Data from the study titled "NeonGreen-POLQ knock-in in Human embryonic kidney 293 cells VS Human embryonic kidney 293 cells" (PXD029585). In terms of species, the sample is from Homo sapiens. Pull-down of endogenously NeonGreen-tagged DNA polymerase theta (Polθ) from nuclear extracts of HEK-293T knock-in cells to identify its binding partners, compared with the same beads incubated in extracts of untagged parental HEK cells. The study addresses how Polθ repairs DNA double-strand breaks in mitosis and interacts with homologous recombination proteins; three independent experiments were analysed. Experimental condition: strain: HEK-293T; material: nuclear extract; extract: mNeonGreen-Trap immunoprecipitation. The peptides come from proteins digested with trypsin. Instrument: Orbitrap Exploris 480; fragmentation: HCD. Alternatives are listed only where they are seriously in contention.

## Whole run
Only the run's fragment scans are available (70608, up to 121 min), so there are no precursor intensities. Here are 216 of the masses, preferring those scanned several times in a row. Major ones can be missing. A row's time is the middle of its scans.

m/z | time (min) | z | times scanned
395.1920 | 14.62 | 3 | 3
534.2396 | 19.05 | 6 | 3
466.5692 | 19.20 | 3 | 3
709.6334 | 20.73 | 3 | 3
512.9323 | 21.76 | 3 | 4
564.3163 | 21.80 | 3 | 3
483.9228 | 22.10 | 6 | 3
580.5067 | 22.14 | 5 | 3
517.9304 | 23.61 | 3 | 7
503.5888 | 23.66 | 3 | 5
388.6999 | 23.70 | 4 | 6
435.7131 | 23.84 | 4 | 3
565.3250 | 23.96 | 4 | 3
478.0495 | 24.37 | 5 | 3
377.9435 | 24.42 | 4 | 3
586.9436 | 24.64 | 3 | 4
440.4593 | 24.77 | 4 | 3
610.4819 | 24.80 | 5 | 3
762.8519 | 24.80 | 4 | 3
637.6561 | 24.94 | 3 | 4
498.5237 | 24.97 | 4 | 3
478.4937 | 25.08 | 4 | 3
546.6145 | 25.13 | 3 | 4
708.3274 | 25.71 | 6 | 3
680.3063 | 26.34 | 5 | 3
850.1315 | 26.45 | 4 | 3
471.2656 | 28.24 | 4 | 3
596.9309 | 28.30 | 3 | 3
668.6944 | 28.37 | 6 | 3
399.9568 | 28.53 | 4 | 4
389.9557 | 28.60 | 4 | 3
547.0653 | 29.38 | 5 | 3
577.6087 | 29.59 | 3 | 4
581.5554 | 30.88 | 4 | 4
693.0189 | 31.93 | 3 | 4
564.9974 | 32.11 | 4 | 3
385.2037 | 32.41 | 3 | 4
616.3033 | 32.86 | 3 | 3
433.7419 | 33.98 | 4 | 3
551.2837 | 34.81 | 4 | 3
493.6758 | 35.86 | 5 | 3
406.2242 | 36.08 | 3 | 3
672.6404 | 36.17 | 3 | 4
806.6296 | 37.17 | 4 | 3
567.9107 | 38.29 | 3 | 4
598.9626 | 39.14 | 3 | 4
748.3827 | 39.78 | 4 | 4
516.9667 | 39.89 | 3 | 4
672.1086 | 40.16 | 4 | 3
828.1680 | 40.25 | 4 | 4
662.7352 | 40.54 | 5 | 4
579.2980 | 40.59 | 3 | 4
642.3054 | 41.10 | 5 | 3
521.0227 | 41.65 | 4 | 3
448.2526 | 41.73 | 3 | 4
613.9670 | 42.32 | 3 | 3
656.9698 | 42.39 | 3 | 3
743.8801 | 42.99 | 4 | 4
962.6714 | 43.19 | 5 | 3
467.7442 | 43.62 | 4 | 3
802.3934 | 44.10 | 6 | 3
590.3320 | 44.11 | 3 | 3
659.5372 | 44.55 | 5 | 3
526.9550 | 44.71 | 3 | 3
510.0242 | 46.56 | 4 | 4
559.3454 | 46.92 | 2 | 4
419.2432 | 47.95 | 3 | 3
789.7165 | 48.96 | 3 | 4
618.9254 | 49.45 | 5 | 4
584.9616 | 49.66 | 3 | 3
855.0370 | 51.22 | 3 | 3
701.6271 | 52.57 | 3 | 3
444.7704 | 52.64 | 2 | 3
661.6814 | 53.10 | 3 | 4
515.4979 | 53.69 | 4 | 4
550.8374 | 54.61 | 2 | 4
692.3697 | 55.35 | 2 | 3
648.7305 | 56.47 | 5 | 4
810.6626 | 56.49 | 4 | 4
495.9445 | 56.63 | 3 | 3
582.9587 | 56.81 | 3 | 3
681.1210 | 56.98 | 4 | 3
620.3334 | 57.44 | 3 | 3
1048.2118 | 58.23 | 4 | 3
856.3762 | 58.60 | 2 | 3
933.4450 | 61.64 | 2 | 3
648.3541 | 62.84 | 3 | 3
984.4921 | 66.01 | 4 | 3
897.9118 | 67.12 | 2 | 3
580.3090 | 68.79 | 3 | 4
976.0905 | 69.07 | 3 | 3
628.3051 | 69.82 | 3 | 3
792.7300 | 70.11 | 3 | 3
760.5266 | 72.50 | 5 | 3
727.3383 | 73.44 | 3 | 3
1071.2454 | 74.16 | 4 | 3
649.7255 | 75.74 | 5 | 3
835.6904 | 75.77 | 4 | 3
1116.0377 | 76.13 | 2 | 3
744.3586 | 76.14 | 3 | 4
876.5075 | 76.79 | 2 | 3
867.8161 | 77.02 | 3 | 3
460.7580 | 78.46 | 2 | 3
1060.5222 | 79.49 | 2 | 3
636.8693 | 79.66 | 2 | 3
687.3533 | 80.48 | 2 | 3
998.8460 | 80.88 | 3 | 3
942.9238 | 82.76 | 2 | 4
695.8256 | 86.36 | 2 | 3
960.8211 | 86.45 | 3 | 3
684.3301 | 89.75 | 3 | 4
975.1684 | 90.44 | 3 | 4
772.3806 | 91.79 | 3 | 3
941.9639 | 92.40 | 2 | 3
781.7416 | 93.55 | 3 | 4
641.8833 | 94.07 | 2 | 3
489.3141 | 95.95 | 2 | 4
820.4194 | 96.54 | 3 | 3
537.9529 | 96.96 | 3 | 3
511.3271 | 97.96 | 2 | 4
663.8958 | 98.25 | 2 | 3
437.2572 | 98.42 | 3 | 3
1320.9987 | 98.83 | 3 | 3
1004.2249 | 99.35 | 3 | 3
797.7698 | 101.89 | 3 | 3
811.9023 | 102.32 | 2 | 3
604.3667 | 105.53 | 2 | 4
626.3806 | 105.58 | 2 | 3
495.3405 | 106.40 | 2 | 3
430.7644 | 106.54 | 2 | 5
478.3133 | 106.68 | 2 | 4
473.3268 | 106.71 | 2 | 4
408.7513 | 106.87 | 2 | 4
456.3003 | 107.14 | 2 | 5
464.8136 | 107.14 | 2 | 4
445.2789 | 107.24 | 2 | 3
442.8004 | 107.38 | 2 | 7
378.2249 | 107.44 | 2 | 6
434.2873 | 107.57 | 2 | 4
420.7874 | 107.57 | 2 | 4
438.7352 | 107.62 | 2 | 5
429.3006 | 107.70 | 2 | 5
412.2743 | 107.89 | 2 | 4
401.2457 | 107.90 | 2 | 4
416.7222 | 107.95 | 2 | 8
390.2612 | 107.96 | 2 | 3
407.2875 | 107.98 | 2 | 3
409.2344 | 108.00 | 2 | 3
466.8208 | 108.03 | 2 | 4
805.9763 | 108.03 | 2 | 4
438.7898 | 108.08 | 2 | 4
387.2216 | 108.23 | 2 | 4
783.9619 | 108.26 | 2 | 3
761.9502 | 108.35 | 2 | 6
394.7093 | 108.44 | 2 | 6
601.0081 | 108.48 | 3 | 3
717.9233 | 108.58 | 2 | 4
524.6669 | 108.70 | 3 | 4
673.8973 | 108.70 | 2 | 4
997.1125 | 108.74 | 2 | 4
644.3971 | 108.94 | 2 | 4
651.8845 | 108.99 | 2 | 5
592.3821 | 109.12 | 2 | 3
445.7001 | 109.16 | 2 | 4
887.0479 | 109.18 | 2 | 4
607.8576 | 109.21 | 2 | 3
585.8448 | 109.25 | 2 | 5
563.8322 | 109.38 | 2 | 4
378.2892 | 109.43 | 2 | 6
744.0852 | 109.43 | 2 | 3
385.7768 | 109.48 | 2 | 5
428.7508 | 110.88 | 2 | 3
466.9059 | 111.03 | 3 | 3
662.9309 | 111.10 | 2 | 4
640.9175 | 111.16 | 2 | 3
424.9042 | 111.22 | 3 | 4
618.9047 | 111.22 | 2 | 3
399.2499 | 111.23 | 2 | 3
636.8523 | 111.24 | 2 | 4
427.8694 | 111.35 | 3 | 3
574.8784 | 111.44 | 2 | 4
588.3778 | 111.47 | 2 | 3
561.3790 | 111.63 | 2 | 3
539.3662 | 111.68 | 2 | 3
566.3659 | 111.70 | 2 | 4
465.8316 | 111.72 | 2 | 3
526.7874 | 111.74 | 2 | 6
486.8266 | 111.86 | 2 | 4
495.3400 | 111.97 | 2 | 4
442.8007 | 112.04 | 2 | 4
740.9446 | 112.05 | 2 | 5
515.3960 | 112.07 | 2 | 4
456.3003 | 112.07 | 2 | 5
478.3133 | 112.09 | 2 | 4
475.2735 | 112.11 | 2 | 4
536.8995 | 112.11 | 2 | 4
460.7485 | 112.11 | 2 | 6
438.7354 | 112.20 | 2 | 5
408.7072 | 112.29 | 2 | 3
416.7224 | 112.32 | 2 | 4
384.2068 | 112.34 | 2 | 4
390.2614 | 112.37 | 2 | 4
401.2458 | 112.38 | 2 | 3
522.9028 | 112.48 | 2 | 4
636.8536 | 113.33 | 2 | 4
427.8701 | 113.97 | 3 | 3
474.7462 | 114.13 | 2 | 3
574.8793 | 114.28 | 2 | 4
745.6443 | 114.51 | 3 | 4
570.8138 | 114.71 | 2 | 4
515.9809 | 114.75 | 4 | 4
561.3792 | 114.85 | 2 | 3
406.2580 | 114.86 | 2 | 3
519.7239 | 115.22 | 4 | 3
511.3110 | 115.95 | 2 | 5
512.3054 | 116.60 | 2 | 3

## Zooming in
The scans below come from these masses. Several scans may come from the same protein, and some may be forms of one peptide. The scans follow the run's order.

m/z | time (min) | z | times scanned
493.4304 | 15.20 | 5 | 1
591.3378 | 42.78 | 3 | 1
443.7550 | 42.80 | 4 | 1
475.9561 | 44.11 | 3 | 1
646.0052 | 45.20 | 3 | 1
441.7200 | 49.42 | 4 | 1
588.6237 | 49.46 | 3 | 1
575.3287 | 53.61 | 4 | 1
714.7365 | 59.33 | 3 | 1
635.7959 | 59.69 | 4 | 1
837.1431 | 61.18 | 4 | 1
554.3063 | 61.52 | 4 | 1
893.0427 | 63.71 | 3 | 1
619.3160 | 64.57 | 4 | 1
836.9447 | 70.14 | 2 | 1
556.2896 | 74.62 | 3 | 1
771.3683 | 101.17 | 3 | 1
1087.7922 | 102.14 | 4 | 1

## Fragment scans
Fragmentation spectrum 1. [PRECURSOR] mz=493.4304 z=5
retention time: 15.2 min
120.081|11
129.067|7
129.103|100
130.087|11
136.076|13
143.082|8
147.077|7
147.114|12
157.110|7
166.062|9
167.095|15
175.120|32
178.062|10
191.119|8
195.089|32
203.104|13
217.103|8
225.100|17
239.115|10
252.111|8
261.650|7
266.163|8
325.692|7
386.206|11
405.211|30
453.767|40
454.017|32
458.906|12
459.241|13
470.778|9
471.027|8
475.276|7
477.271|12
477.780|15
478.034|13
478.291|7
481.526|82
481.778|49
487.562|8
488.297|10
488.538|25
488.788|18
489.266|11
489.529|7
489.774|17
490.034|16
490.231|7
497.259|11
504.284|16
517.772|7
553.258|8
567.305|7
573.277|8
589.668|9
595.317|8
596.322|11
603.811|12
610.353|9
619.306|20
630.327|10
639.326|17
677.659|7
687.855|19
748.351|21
Match: GHTHSSAEHDKNQSAKEDVTER
Confidence: probable, 90%
Protein: Sex comb on midleg-like protein 2 (SCML2, Q9UQR0)
Ions assigned: 175.120: y1; 405.211: y3; 504.284: y4; 619.306: y5; 748.351: y6; 517.772: y9(2+); 677.659: y18(3+); 195.089: b2; 217.103: b4(2+); 157.110: y1-H2O; 573.277: y10-NH3(2+); 167.095: a2; 490.034: precursor-NH3(5+); 490.231: precursor-NH3(5+) isotope

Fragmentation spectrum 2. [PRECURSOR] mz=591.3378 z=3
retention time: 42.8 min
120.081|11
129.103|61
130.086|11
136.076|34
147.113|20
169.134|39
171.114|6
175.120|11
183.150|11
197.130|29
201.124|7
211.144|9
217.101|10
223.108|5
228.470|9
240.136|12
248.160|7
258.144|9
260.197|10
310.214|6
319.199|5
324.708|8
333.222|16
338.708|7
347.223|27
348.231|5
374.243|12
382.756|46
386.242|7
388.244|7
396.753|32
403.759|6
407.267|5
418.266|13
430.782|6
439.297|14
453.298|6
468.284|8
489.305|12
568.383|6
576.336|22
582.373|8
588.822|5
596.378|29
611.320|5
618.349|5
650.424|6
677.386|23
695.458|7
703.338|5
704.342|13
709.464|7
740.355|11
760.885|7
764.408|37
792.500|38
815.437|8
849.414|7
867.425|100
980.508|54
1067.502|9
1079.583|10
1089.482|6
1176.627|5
Match: KEKPLPVICSTSAASLK
Confidence: secure, 99%
Protein: Sex comb on midleg-like protein 2 (SCML2, Q9UQR0)
Ions assigned: 147.113: y1; 260.197: y2; 347.223: y3; 418.266: y4; 489.305: y5; 576.336: y6; 677.386: y7; 764.408: y8; 867.425: y9; 980.508: y10; 1079.583: y11; 1176.627: y12; 588.822: y12(2+); 258.144: b2; 386.242: b3; 596.378: b5; 792.500: b7; 396.753: b7(2+); 453.298: b8(2+); 129.103: y1-H2O; 130.086: y1-NH3; 201.124: y4-NH3(2+); 849.414: y9-H2O; 240.136: b2-H2O; 338.708: b6-NH3(2+); 388.244: b7-NH3(2+); 568.383: a5; 169.134: int PV-CO; 183.150: int PL-CO; 197.130: int PV; 211.144: int PL; 217.101: int IC; 310.214: int LPV; 407.267: int PLPV; 468.284: int EKPL

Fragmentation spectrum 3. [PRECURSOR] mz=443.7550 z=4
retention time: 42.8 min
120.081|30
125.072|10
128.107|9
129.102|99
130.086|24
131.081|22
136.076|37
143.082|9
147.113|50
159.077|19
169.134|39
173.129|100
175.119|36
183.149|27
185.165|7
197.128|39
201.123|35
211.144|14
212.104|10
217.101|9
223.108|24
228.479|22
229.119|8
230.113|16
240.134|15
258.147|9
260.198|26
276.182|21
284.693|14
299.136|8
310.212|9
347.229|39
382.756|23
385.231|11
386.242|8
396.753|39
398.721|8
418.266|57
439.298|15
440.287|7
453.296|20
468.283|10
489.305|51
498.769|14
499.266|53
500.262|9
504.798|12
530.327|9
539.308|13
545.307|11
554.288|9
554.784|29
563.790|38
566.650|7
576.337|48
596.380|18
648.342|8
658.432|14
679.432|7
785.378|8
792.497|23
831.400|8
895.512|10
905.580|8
The same neutral mass as scan 2, at another charge and at about the same time. The peaks in common include scan 2's b7(2+), b8(2+), y1, y2, y3, y4, y5 and y6.
Match: KEKPLPVICSTSAASLK
Confidence: secure, 99%
Protein: Sex comb on midleg-like protein 2 (SCML2, Q9UQR0)
Ions assigned: 147.113: y1; 260.198: y2; 347.229: y3; 418.266: y4; 489.305: y5; 576.337: y6; 258.147: b2; 386.242: b3; 596.380: b5; 792.497: b7; 396.753: b7(2+); 905.580: b8; 453.296: b8(2+); 504.798: b9(2+); 129.102: y1-H2O; 130.086: y1-NH3; 201.123: y4-NH3(2+); 240.134: b2-H2O; 539.308: b10-H2O(2+); 212.104: int SAA-H2O; 230.113: int SAA; 310.212: int LPV; 468.283: int EKPL

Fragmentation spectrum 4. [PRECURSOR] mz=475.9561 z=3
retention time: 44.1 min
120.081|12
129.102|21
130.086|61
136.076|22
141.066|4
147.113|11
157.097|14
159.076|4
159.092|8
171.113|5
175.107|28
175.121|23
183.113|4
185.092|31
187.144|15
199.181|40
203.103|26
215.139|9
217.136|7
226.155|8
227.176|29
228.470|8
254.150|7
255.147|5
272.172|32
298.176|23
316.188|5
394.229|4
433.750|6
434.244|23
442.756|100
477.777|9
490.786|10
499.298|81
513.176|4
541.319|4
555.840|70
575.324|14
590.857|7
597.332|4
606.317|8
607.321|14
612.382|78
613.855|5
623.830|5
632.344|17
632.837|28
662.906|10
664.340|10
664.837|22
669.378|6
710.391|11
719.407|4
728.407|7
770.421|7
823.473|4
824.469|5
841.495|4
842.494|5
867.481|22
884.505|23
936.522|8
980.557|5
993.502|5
Match: TTLILPTQQVRR
Confidence: secure, 99%
Protein: Sex comb on midleg-like protein 2 (SCML2, Q9UQR0)
Ions assigned: 175.121: y1; 394.229: y6(2+); 884.505: y7; 442.756: y7(2+); 499.298: y8(2+); 555.840: y9(2+); 612.382: y10(2+); 662.906: y11(2+); 203.103: b2; 316.188: b3; 541.319: y4-NH3; 669.378: y5-NH3; 770.421: y6-NH3; 867.481: y7-NH3; 433.750: y7-H2O(2+); 434.244: y7-NH3(2+); 980.557: y8-NH3; 490.786: y8-NH3(2+); 185.092: b2-H2O; 298.176: b3-H2O; 175.107: a2; 187.144: int TL-CO; 199.181: int LI-CO; 215.139: int TL; 227.176: int LI; 710.391: int PTQQVR

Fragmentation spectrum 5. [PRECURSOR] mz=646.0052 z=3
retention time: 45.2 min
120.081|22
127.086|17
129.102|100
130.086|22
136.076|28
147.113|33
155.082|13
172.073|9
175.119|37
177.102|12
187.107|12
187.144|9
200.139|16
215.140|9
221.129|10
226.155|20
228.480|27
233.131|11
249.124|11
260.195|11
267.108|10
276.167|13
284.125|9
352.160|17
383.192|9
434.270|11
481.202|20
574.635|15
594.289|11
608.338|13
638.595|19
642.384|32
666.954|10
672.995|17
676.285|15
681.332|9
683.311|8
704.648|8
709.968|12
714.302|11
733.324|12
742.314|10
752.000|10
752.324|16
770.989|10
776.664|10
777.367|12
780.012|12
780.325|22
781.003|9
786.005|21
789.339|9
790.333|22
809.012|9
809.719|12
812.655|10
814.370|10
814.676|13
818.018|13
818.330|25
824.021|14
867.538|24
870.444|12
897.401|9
Match: DVHEITSDTAPKPDAVLK
Confidence: probable, 90%
Protein: AT-rich interactive domain-containing protein 4B (ARID4B, Q4LE39)
Ions assigned: 147.113: y1; 260.195: y2; 642.384: y6; 867.538: y8; 434.270: y8(2+); 352.160: b3; 481.202: b4; 594.289: b5; 897.401: b8; 129.102: y1-H2O; 130.086: y1-NH3; 187.107: a2

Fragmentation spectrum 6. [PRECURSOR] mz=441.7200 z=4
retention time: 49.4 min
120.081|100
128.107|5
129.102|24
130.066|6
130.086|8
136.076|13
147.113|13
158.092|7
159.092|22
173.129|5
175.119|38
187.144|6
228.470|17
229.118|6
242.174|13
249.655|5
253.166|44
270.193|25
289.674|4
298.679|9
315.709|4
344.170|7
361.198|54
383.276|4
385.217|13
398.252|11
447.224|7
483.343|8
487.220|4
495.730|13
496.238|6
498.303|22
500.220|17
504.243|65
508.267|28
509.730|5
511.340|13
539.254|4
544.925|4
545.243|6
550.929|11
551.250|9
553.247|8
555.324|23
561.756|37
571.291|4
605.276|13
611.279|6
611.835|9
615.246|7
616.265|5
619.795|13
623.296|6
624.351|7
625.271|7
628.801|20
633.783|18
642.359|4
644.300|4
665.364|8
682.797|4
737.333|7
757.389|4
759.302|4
Match: LRLDGSDNRNDFWR
Confidence: secure, 99%
Protein: Sex comb on midleg-like protein 2 (SCML2, Q9UQR0)
Ions assigned: 175.119: y1; 361.198: y2; 508.267: y3; 623.296: y4; 737.333: y5; 447.224: y6(2+); 504.243: y7(2+); 561.756: y8(2+); 605.276: y9(2+); 633.783: y10(2+); 550.929: y13(3+); 270.193: b2; 383.276: b3; 498.303: b4; 249.655: b4(2+); 555.324: b5; 642.359: b6; 757.389: b7; 571.291: b10(2+); 628.801: b11(2+); 158.092: y1-NH3; 344.170: y2-NH3; 495.730: y7-NH3(2+); 553.247: y8-NH3(2+); 625.271: y10-NH3(2+); 253.166: b2-NH3; 624.351: b6-H2O; 619.795: b11-H2O(2+); 229.118: int LD; 385.217: int RLD; 500.220: int DNRN; 120.081: Imm-F; 159.092: Imm-W

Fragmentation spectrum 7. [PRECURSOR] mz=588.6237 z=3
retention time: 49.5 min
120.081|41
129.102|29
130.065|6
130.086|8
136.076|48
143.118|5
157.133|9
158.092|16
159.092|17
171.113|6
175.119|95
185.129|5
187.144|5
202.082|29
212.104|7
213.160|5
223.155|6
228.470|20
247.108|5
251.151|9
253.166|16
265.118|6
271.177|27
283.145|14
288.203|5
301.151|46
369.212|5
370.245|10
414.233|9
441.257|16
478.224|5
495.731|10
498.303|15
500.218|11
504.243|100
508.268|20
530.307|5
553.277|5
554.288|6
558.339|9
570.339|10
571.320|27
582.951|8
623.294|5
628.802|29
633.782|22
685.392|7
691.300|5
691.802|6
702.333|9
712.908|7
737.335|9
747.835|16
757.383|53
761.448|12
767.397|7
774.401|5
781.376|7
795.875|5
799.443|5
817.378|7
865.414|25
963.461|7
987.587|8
The same neutral mass as scan 6, at another charge and at about the same time. Recurring here: that scan's b7, b11(2+), y1, y3, y4, y5, y7(2+) and y10(2+).
Match: LRLDGSDNRNDFWR
Confidence: secure, 99%
Protein: Sex comb on midleg-like protein 2 (SCML2, Q9UQR0)
Ions assigned: 175.119: y1; 508.268: y3; 623.294: y4; 737.335: y5; 504.243: y7(2+); 633.782: y10(2+); 691.300: y11(2+); 747.835: y12(2+); 498.303: b4; 757.383: b7; 628.802: b11(2+); 702.333: b12(2+); 158.092: y1-NH3; 495.731: y7-NH3(2+); 817.378: y13-NH3(2+); 253.166: b2-NH3; 582.951: precursor-NH3(3+); 500.218: int DNRN; 120.081: Imm-F; 159.092: Imm-W; 691.802: y11(2+) isotope

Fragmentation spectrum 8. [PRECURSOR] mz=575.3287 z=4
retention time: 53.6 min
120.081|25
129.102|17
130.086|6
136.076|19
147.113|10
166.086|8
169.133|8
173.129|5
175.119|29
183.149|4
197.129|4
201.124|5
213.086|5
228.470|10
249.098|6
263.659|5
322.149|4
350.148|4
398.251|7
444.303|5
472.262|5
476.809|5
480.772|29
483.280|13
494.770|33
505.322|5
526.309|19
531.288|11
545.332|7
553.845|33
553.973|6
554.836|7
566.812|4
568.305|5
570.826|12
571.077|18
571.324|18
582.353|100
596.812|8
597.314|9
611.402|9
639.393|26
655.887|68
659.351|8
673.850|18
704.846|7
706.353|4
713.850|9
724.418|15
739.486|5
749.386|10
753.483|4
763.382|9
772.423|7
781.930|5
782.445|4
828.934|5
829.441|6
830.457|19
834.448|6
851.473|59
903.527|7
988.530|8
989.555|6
Match: RIQQLPDHFGPGPVNVVLRR
Confidence: secure, 99%
Protein: Sex comb on midleg-like protein 2 (SCML2, Q9UQR0)
Ions assigned: 175.119: y1; 444.303: y3; 476.809: y8(2+); 505.322: y9(2+); 553.845: y10(2+); 582.353: y11(2+); 655.887: y12(2+); 724.418: y13(2+); 483.280: y13(3+); 781.930: y14(2+); 830.457: y15(2+); 553.973: y15(3+); 398.251: b3; 526.309: b4; 263.659: b4(2+); 639.393: b5; 851.473: b7; 988.530: b8; 494.770: b8(2+); 568.305: b9(2+); 596.812: b10(2+); 673.850: b12(2+); 828.934: b15(2+); 545.332: y10-NH3(2+); 834.448: b7-NH3; 611.402: a5; 570.826: precursor-H2O(4+); 571.077: precursor-NH3(4+); 169.133: int PV-CO; 197.129: int PV; 213.086: int PD; 350.148: int PDH; 120.081: Imm-F; 571.324: precursor-NH3(4+) isotope; 597.314: b10(2+) isotope; 829.441: b15(2+) isotope

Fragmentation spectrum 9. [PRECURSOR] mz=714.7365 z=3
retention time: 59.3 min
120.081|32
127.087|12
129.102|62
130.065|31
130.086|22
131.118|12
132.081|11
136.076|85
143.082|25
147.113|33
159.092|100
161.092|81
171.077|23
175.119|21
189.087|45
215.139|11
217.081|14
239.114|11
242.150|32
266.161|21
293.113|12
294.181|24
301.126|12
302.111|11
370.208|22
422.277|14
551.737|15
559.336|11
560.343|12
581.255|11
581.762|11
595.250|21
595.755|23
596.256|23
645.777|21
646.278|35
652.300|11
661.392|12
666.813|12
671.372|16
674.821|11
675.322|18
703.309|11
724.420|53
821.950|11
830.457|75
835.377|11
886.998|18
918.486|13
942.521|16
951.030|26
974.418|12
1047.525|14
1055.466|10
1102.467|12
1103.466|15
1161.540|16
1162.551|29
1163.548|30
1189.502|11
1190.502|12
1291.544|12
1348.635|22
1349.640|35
Against scan 8, this peptide measures about 156.10 Da lighter. Recurring here: that scan's y1, y13(2+) and y15(2+). Moved by the same mass: scan 8's b3 to 242.150 (b2 here), b4 to 370.208 (b3 here).
Match: IQQLPDHFGPGPVNVVLRR
Confidence: probable, 90%
Protein: Sex comb on midleg-like protein 2 (SCML2, Q9UQR0)
Ions assigned: 175.119: y1; 724.420: y13(2+); 830.457: y15(2+); 886.998: y16(2+); 951.030: y17(2+); 242.150: b2; 370.208: b3; 821.950: y15-NH3(2+); 942.521: y17-NH3(2+); 120.081: Imm-F

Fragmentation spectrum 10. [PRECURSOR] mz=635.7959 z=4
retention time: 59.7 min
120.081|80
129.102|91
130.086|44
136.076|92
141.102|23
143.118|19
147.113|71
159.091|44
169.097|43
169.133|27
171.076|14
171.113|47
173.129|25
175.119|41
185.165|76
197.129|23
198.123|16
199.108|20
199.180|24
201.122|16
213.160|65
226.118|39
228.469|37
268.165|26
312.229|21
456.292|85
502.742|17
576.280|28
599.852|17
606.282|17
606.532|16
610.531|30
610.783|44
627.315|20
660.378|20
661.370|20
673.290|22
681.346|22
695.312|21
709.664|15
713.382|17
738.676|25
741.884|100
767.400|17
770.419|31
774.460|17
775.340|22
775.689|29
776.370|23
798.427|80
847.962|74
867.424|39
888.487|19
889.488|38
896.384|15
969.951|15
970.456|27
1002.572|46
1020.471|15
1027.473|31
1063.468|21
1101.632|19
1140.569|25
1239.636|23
Match: TPQSSTSSVQRDDFHWEEYLK
Confidence: secure, 99%
Protein: Sex comb on midleg-like protein 2 (SCML2, Q9UQR0)
Ions assigned: 147.113: y1; 681.346: y5; 867.424: y6; 502.742: y7(2+); 576.280: y8(2+); 969.951: y15(2+); 1020.471: y16(2+); 709.664: y17(3+); 738.676: y18(3+); 199.108: b2; 695.312: b13(2+); 129.102: y1-H2O; 130.086: y1-NH3; 171.113: a2; 120.081: Imm-F; 136.076: Imm-Y; 159.091: Imm-W; 970.456: y15(2+) isotope

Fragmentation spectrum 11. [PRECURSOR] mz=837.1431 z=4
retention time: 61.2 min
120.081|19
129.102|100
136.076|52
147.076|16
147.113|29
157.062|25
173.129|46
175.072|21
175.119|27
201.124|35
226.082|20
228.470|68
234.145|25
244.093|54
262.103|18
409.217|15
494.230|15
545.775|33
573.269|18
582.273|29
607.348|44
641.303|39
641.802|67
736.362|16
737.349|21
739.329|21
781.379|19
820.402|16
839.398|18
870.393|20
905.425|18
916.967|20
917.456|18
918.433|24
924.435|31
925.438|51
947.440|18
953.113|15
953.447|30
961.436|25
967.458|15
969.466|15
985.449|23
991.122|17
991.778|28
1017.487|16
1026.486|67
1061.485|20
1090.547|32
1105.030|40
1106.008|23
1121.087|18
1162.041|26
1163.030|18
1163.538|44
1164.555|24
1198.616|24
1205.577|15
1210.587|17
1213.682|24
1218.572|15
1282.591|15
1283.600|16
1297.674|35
Match: SSSLNSGNYLNPACRNPMYIHTSVSQDFSR
Confidence: probable, 90%
Protein: Sex comb on midleg-like protein 2 (SCML2, Q9UQR0)
Ions assigned: 175.119: y1; 409.217: y3; 739.329: y6; 925.438: y8; 1026.486: y9; 1163.538: y10; 582.273: y10(2+); 969.466: y16(2+); 1105.030: y19(2+); 1162.041: y20(2+); 1218.572: y21(2+); 953.113: y25(3+); 991.122: y26(3+); 175.072: b2; 262.103: b3; 820.402: y7-H2O; 573.269: y10-H2O(2+); 157.062: b2-H2O; 244.093: b3-H2O; 147.076: a2; 120.081: Imm-F; 136.076: Imm-Y; 953.447: y25(3+) isotope

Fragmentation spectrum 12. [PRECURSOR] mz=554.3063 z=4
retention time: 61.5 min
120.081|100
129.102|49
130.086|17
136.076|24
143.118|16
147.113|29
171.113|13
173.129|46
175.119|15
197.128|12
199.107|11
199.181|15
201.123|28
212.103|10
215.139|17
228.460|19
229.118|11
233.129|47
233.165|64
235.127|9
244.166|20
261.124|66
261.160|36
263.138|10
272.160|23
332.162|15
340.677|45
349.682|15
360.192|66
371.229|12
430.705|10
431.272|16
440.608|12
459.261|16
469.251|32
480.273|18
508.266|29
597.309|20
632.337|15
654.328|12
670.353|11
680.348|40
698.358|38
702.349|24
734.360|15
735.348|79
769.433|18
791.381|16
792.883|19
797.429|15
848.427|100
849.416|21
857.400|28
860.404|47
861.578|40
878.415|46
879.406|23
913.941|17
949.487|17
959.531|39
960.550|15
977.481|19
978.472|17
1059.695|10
Match: RSPQQTVPYVVPLS[Phospho]PKLPK
Confidence: favoured, 75%
Protein: Sex comb on midleg-like protein 2 (SCML2, Q9UQR0), if the peptide is right
Ions assigned: 147.113: y1; 244.166: y2; 959.531: y8; 480.273: y8(2+); 469.251: b4; 235.127: b4(2+); 597.309: b5; 698.358: b6; 349.682: b6(2+); 797.429: b7; 129.102: y1-H2O; 130.086: y1-NH3; 1059.695: y10-H3PO4; 680.348: b6-H2O; 340.677: b6-H2O(2+); 769.433: a7; 360.192: int VPY; 459.261: int VPYV; 136.076: Imm-Y

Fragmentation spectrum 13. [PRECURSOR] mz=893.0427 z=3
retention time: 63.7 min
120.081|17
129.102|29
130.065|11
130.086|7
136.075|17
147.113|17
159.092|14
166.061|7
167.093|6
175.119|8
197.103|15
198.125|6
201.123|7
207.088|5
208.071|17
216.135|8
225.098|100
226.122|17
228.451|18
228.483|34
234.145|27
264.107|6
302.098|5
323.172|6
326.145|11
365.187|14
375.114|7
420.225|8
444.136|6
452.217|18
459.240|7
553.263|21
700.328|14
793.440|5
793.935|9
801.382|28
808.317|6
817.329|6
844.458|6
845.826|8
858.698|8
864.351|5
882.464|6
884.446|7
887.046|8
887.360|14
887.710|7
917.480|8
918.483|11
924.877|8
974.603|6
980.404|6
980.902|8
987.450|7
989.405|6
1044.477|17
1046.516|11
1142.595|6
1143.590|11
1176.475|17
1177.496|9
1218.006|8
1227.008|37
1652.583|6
Match: SHTGERP[Oxidation]FICD[Dehydrated]SDSCGWTFTSMSK
Confidence: uncertain, 40%
Protein: Zinc finger protein ZXDC (ZXDC, Q2QGD7), if the peptide is right
Ions assigned: 147.113: y1; 234.145: y2; 365.187: y3; 452.217: y4; 553.263: y5; 700.328: y6; 801.382: y7; 987.450: y8; 1044.477: y9; 1176.475: y21(2+); 1227.008: y22(2+); 225.098: b2; 326.145: b3; 817.329: b15(2+); 845.826: b16(2+); 989.405: b18(2+); 129.102: y1-H2O; 130.086: y1-NH3; 216.135: y2-H2O; 1218.006: y22-H2O(2+); 207.088: b2-H2O; 808.317: b15-H2O(2+); 980.404: b18-H2O(2+); 980.902: b18-NH3(2+); 197.103: a2; 887.046: precursor-H2O(3+); 887.360: precursor-NH3(3+); 120.081: Imm-F; 159.092: Imm-W

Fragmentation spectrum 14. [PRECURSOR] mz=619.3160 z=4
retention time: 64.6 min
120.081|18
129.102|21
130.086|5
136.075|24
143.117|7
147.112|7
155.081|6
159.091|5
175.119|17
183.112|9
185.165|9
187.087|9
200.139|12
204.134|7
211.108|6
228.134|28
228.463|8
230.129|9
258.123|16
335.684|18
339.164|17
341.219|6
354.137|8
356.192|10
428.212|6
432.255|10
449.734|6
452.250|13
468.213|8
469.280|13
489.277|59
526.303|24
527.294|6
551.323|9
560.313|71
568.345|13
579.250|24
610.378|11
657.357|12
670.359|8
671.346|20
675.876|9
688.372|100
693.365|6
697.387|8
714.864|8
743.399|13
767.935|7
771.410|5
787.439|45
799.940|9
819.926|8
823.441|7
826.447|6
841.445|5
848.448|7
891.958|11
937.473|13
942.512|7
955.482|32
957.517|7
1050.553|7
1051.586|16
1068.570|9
Match: HTDPQISGPLADLFRQHEIDGK
Confidence: probable, 90%
Protein: Sex comb on midleg-like protein 2 (SCML2, Q9UQR0)
Ions assigned: 147.112: y1; 204.134: y2; 714.864: y12(2+); 771.410: y13(2+); 819.926: y14(2+); 848.448: y15(2+); 891.958: y16(2+); 354.137: b3; 579.250: b5; 129.102: y1-H2O; 130.086: y1-NH3; 120.081: Imm-F

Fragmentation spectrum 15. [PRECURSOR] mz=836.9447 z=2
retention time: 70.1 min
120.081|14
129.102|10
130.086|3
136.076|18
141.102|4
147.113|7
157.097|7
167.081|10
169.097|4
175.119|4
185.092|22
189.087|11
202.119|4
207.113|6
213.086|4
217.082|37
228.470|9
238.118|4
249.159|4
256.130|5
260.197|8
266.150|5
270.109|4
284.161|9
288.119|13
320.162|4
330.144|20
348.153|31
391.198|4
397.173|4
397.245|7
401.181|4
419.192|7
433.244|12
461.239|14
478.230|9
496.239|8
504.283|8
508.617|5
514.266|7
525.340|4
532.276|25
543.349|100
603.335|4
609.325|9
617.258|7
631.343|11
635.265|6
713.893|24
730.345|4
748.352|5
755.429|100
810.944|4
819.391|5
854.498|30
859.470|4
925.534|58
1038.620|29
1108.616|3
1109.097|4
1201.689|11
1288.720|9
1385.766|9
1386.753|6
Match: SEAPSYIAVPDPSVLK
Confidence: secure, 99%
Protein: Sex comb on midleg-like protein 2 (SCML2, Q9UQR0)
Ions assigned: 147.113: y1; 260.197: y2; 543.349: y5; 755.429: y7; 854.498: y8; 925.534: y9; 1038.620: y10; 1201.689: y11; 1288.720: y12; 1385.766: y13; 217.082: b2; 288.119: b3; 635.265: b6; 748.352: b7; 819.391: b8; 129.102: y1-H2O; 130.086: y1-NH3; 525.340: y5-H2O; 270.109: b3-H2O; 617.258: b6-H2O; 730.345: b7-H2O; 189.087: a2; 141.102: int AP-CO; 157.097: int PS-CO; 167.081: int PS-H2O; 169.097: int AP; 185.092: int PS; 213.086: int PD; 238.118: int APS-H2O; 256.130: int APS; 266.150: int PSV-H2O; 284.161: int PSV; 330.144: int PSY-H2O; 348.153: int PSY; 397.173: int PDPS; 397.245: int PSVL; 419.192: int APSY; 461.239: int PSYI; 496.239: int PDPSV; 532.276: int PSYIA; 609.325: int PDPSVL; 631.343: int PSYIAV; 136.076: Imm-Y

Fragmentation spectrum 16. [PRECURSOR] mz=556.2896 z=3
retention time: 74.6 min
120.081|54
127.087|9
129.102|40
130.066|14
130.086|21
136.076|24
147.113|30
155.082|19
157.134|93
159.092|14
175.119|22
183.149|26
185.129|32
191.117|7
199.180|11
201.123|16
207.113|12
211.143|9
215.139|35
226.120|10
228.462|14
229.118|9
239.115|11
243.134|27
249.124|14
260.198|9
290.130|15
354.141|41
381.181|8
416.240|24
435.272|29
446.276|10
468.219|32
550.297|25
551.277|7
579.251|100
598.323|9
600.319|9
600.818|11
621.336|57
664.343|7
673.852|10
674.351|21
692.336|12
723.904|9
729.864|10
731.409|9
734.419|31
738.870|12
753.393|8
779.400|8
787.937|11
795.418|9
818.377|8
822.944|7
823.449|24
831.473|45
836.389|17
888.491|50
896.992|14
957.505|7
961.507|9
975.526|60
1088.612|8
Compared with scan 14, the neutral mass is about 807.39 Da lighter. Shared peaks include scan 14's b3 and b5. Moved by the same mass, divided by the ion's charge: that scan's y14(2+) to 416.240 (y7(2+) here).
Match: HTDPQISGPLADLFR
Confidence: secure, 99%
Protein: Sex comb on midleg-like protein 2 (SCML2, Q9UQR0)
Ions assigned: 175.119: y1; 435.272: y3; 550.297: y4; 621.336: y5; 734.419: y6; 831.473: y7; 416.240: y7(2+); 888.491: y8; 975.526: y9; 1088.612: y10; 239.115: b2; 354.141: b3; 579.251: b5; 290.130: b5(2+); 692.336: b6; 836.389: b8; 600.319: y11-NH3(2+); 381.181: b7-H2O(2+); 818.377: b8-H2O; 664.343: a6; 127.087: int GP-CO; 155.082: int GP; 157.134: int LA-CO; 183.149: int PL-CO; 185.129: int LA; 201.123: int IS; 211.143: int PL; 226.120: int PQ; 229.118: int DL; 120.081: Imm-F; 600.818: y11-NH3(2+) isotope

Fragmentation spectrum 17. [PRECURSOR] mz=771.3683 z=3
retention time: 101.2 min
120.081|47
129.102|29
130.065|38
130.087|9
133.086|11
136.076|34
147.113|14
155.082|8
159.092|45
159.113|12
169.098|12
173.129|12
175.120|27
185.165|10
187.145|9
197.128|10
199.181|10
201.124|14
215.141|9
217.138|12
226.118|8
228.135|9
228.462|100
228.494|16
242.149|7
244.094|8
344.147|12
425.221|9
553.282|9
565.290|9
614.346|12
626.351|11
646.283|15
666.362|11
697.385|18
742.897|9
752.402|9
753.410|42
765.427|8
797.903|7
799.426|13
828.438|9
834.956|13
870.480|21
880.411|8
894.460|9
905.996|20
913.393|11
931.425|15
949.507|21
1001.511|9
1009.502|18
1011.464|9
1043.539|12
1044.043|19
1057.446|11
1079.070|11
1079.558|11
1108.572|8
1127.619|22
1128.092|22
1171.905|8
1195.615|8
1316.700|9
Match: [Gln->pyro-Glu]-QGFSKDPSTWSVDEVIQFMK
Confidence: secure, 99%
Protein: Sex comb on midleg-like protein 2 (SCML2, Q9UQR0)
Ions assigned: 147.113: y1; 425.221: y3; 553.282: y4; 666.362: y5; 765.427: y6; 894.460: y7; 1009.502: y8; 1108.572: y9; 1195.615: y10; 646.283: b6; 931.425: b9; 880.411: b16(2+); 129.102: y1-H2O; 130.087: y1-NH3; 913.393: b9-H2O; 344.147: int VDE; 120.081: Imm-F; 159.092: Imm-W

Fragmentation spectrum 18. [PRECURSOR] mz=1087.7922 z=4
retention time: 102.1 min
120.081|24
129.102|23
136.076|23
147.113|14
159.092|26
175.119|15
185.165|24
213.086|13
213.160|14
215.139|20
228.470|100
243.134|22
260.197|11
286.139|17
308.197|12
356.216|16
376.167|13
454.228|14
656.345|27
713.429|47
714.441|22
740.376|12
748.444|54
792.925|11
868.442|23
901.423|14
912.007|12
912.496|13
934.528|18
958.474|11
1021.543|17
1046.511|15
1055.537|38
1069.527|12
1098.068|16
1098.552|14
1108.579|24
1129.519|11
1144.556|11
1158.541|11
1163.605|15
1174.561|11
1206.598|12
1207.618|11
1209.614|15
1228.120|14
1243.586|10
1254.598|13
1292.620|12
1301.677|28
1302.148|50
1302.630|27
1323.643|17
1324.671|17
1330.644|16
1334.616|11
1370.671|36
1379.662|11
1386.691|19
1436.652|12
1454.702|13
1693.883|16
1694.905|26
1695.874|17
Match: LVDSPDIQPVGTCEKEGDLLQPPLGYQMNTSSWPMFLLK with an M+1 precursor
Confidence: probable, 90%
Protein: Sex comb on midleg-like protein 2 (SCML2, Q9UQR0)
Ions assigned: 147.113: y1; 260.197: y2; 748.444: y6; 934.528: y7; 1021.543: y8; 1108.579: y9; 1209.614: y10; 958.474: y16(2+); 213.160: b2; 740.376: b7; 868.442: b8; 1454.702: b14; 1055.537: b20(2+); 1301.677: b25(2+); 129.102: y1-H2O; 1436.652: b14-H2O; 1046.511: b20-H2O(2+); 1207.618: b23-H2O(2+); 185.165: a2; 286.139: int GDL; 308.197: int PPL; 376.167: int PMF; 454.228: int PDIQ; 656.345: int PPLGYQ; 120.081: Imm-F; 136.076: Imm-Y; 159.092: Imm-W

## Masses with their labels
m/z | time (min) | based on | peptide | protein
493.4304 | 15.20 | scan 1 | GHTHSSAEHDKNQSAKEDVTER | SCML2
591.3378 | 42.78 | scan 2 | KEKPLPVICSTSAASLK | SCML2
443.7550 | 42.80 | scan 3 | KEKPLPVICSTSAASLK | SCML2
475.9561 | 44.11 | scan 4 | TTLILPTQQVRR | SCML2
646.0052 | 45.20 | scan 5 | DVHEITSDTAPKPDAVLK | ARID4B
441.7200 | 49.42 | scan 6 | LRLDGSDNRNDFWR | SCML2
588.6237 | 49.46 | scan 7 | LRLDGSDNRNDFWR | SCML2
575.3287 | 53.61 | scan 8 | RIQQLPDHFGPGPVNVVLRR | SCML2
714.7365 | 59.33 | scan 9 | IQQLPDHFGPGPVNVVLRR | SCML2
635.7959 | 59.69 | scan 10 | TPQSSTSSVQRDDFHWEEYLK | SCML2
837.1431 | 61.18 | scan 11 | SSSLNSGNYLNPACRNPMYIHTSVSQDFSR | SCML2
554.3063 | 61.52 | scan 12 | RSPQQTVPYVVPLS[Phospho]PKLPK (uncertain) | SCML2, if the peptide is right
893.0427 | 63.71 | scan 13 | SHTGERP[Oxidation]FICD[Dehydrated]SDSCGWTFTSMSK (only a guess) | ZXDC, if the peptide is right
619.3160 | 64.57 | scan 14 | HTDPQISGPLADLFRQHEIDGK | SCML2
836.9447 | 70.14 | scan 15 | SEAPSYIAVPDPSVLK | SCML2
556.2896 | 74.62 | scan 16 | HTDPQISGPLADLFR | SCML2
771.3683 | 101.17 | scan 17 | [Gln->pyro-Glu]-QGFSKDPSTWSVDEVIQFMK | SCML2
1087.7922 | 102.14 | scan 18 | LVDSPDIQPVGTCEKEGDLLQPPLGYQMNTSSWPMFLLK with an M+1 precursor | SCML2

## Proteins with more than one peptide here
- Scans 1, 2, 3, 4, 6, 7, 8, 9, 10, 11, 14, 15, 16, 17 and 18: 13 peptides of Sex comb on midleg-like protein 2 (SCML2, Q9UQR0). These scans cover residues 20-40, 95-147, 271-282, 316-332, 375-394, 472-493, 546-575 and 606-663 of its 700 residues. Scan 12 may belong here too.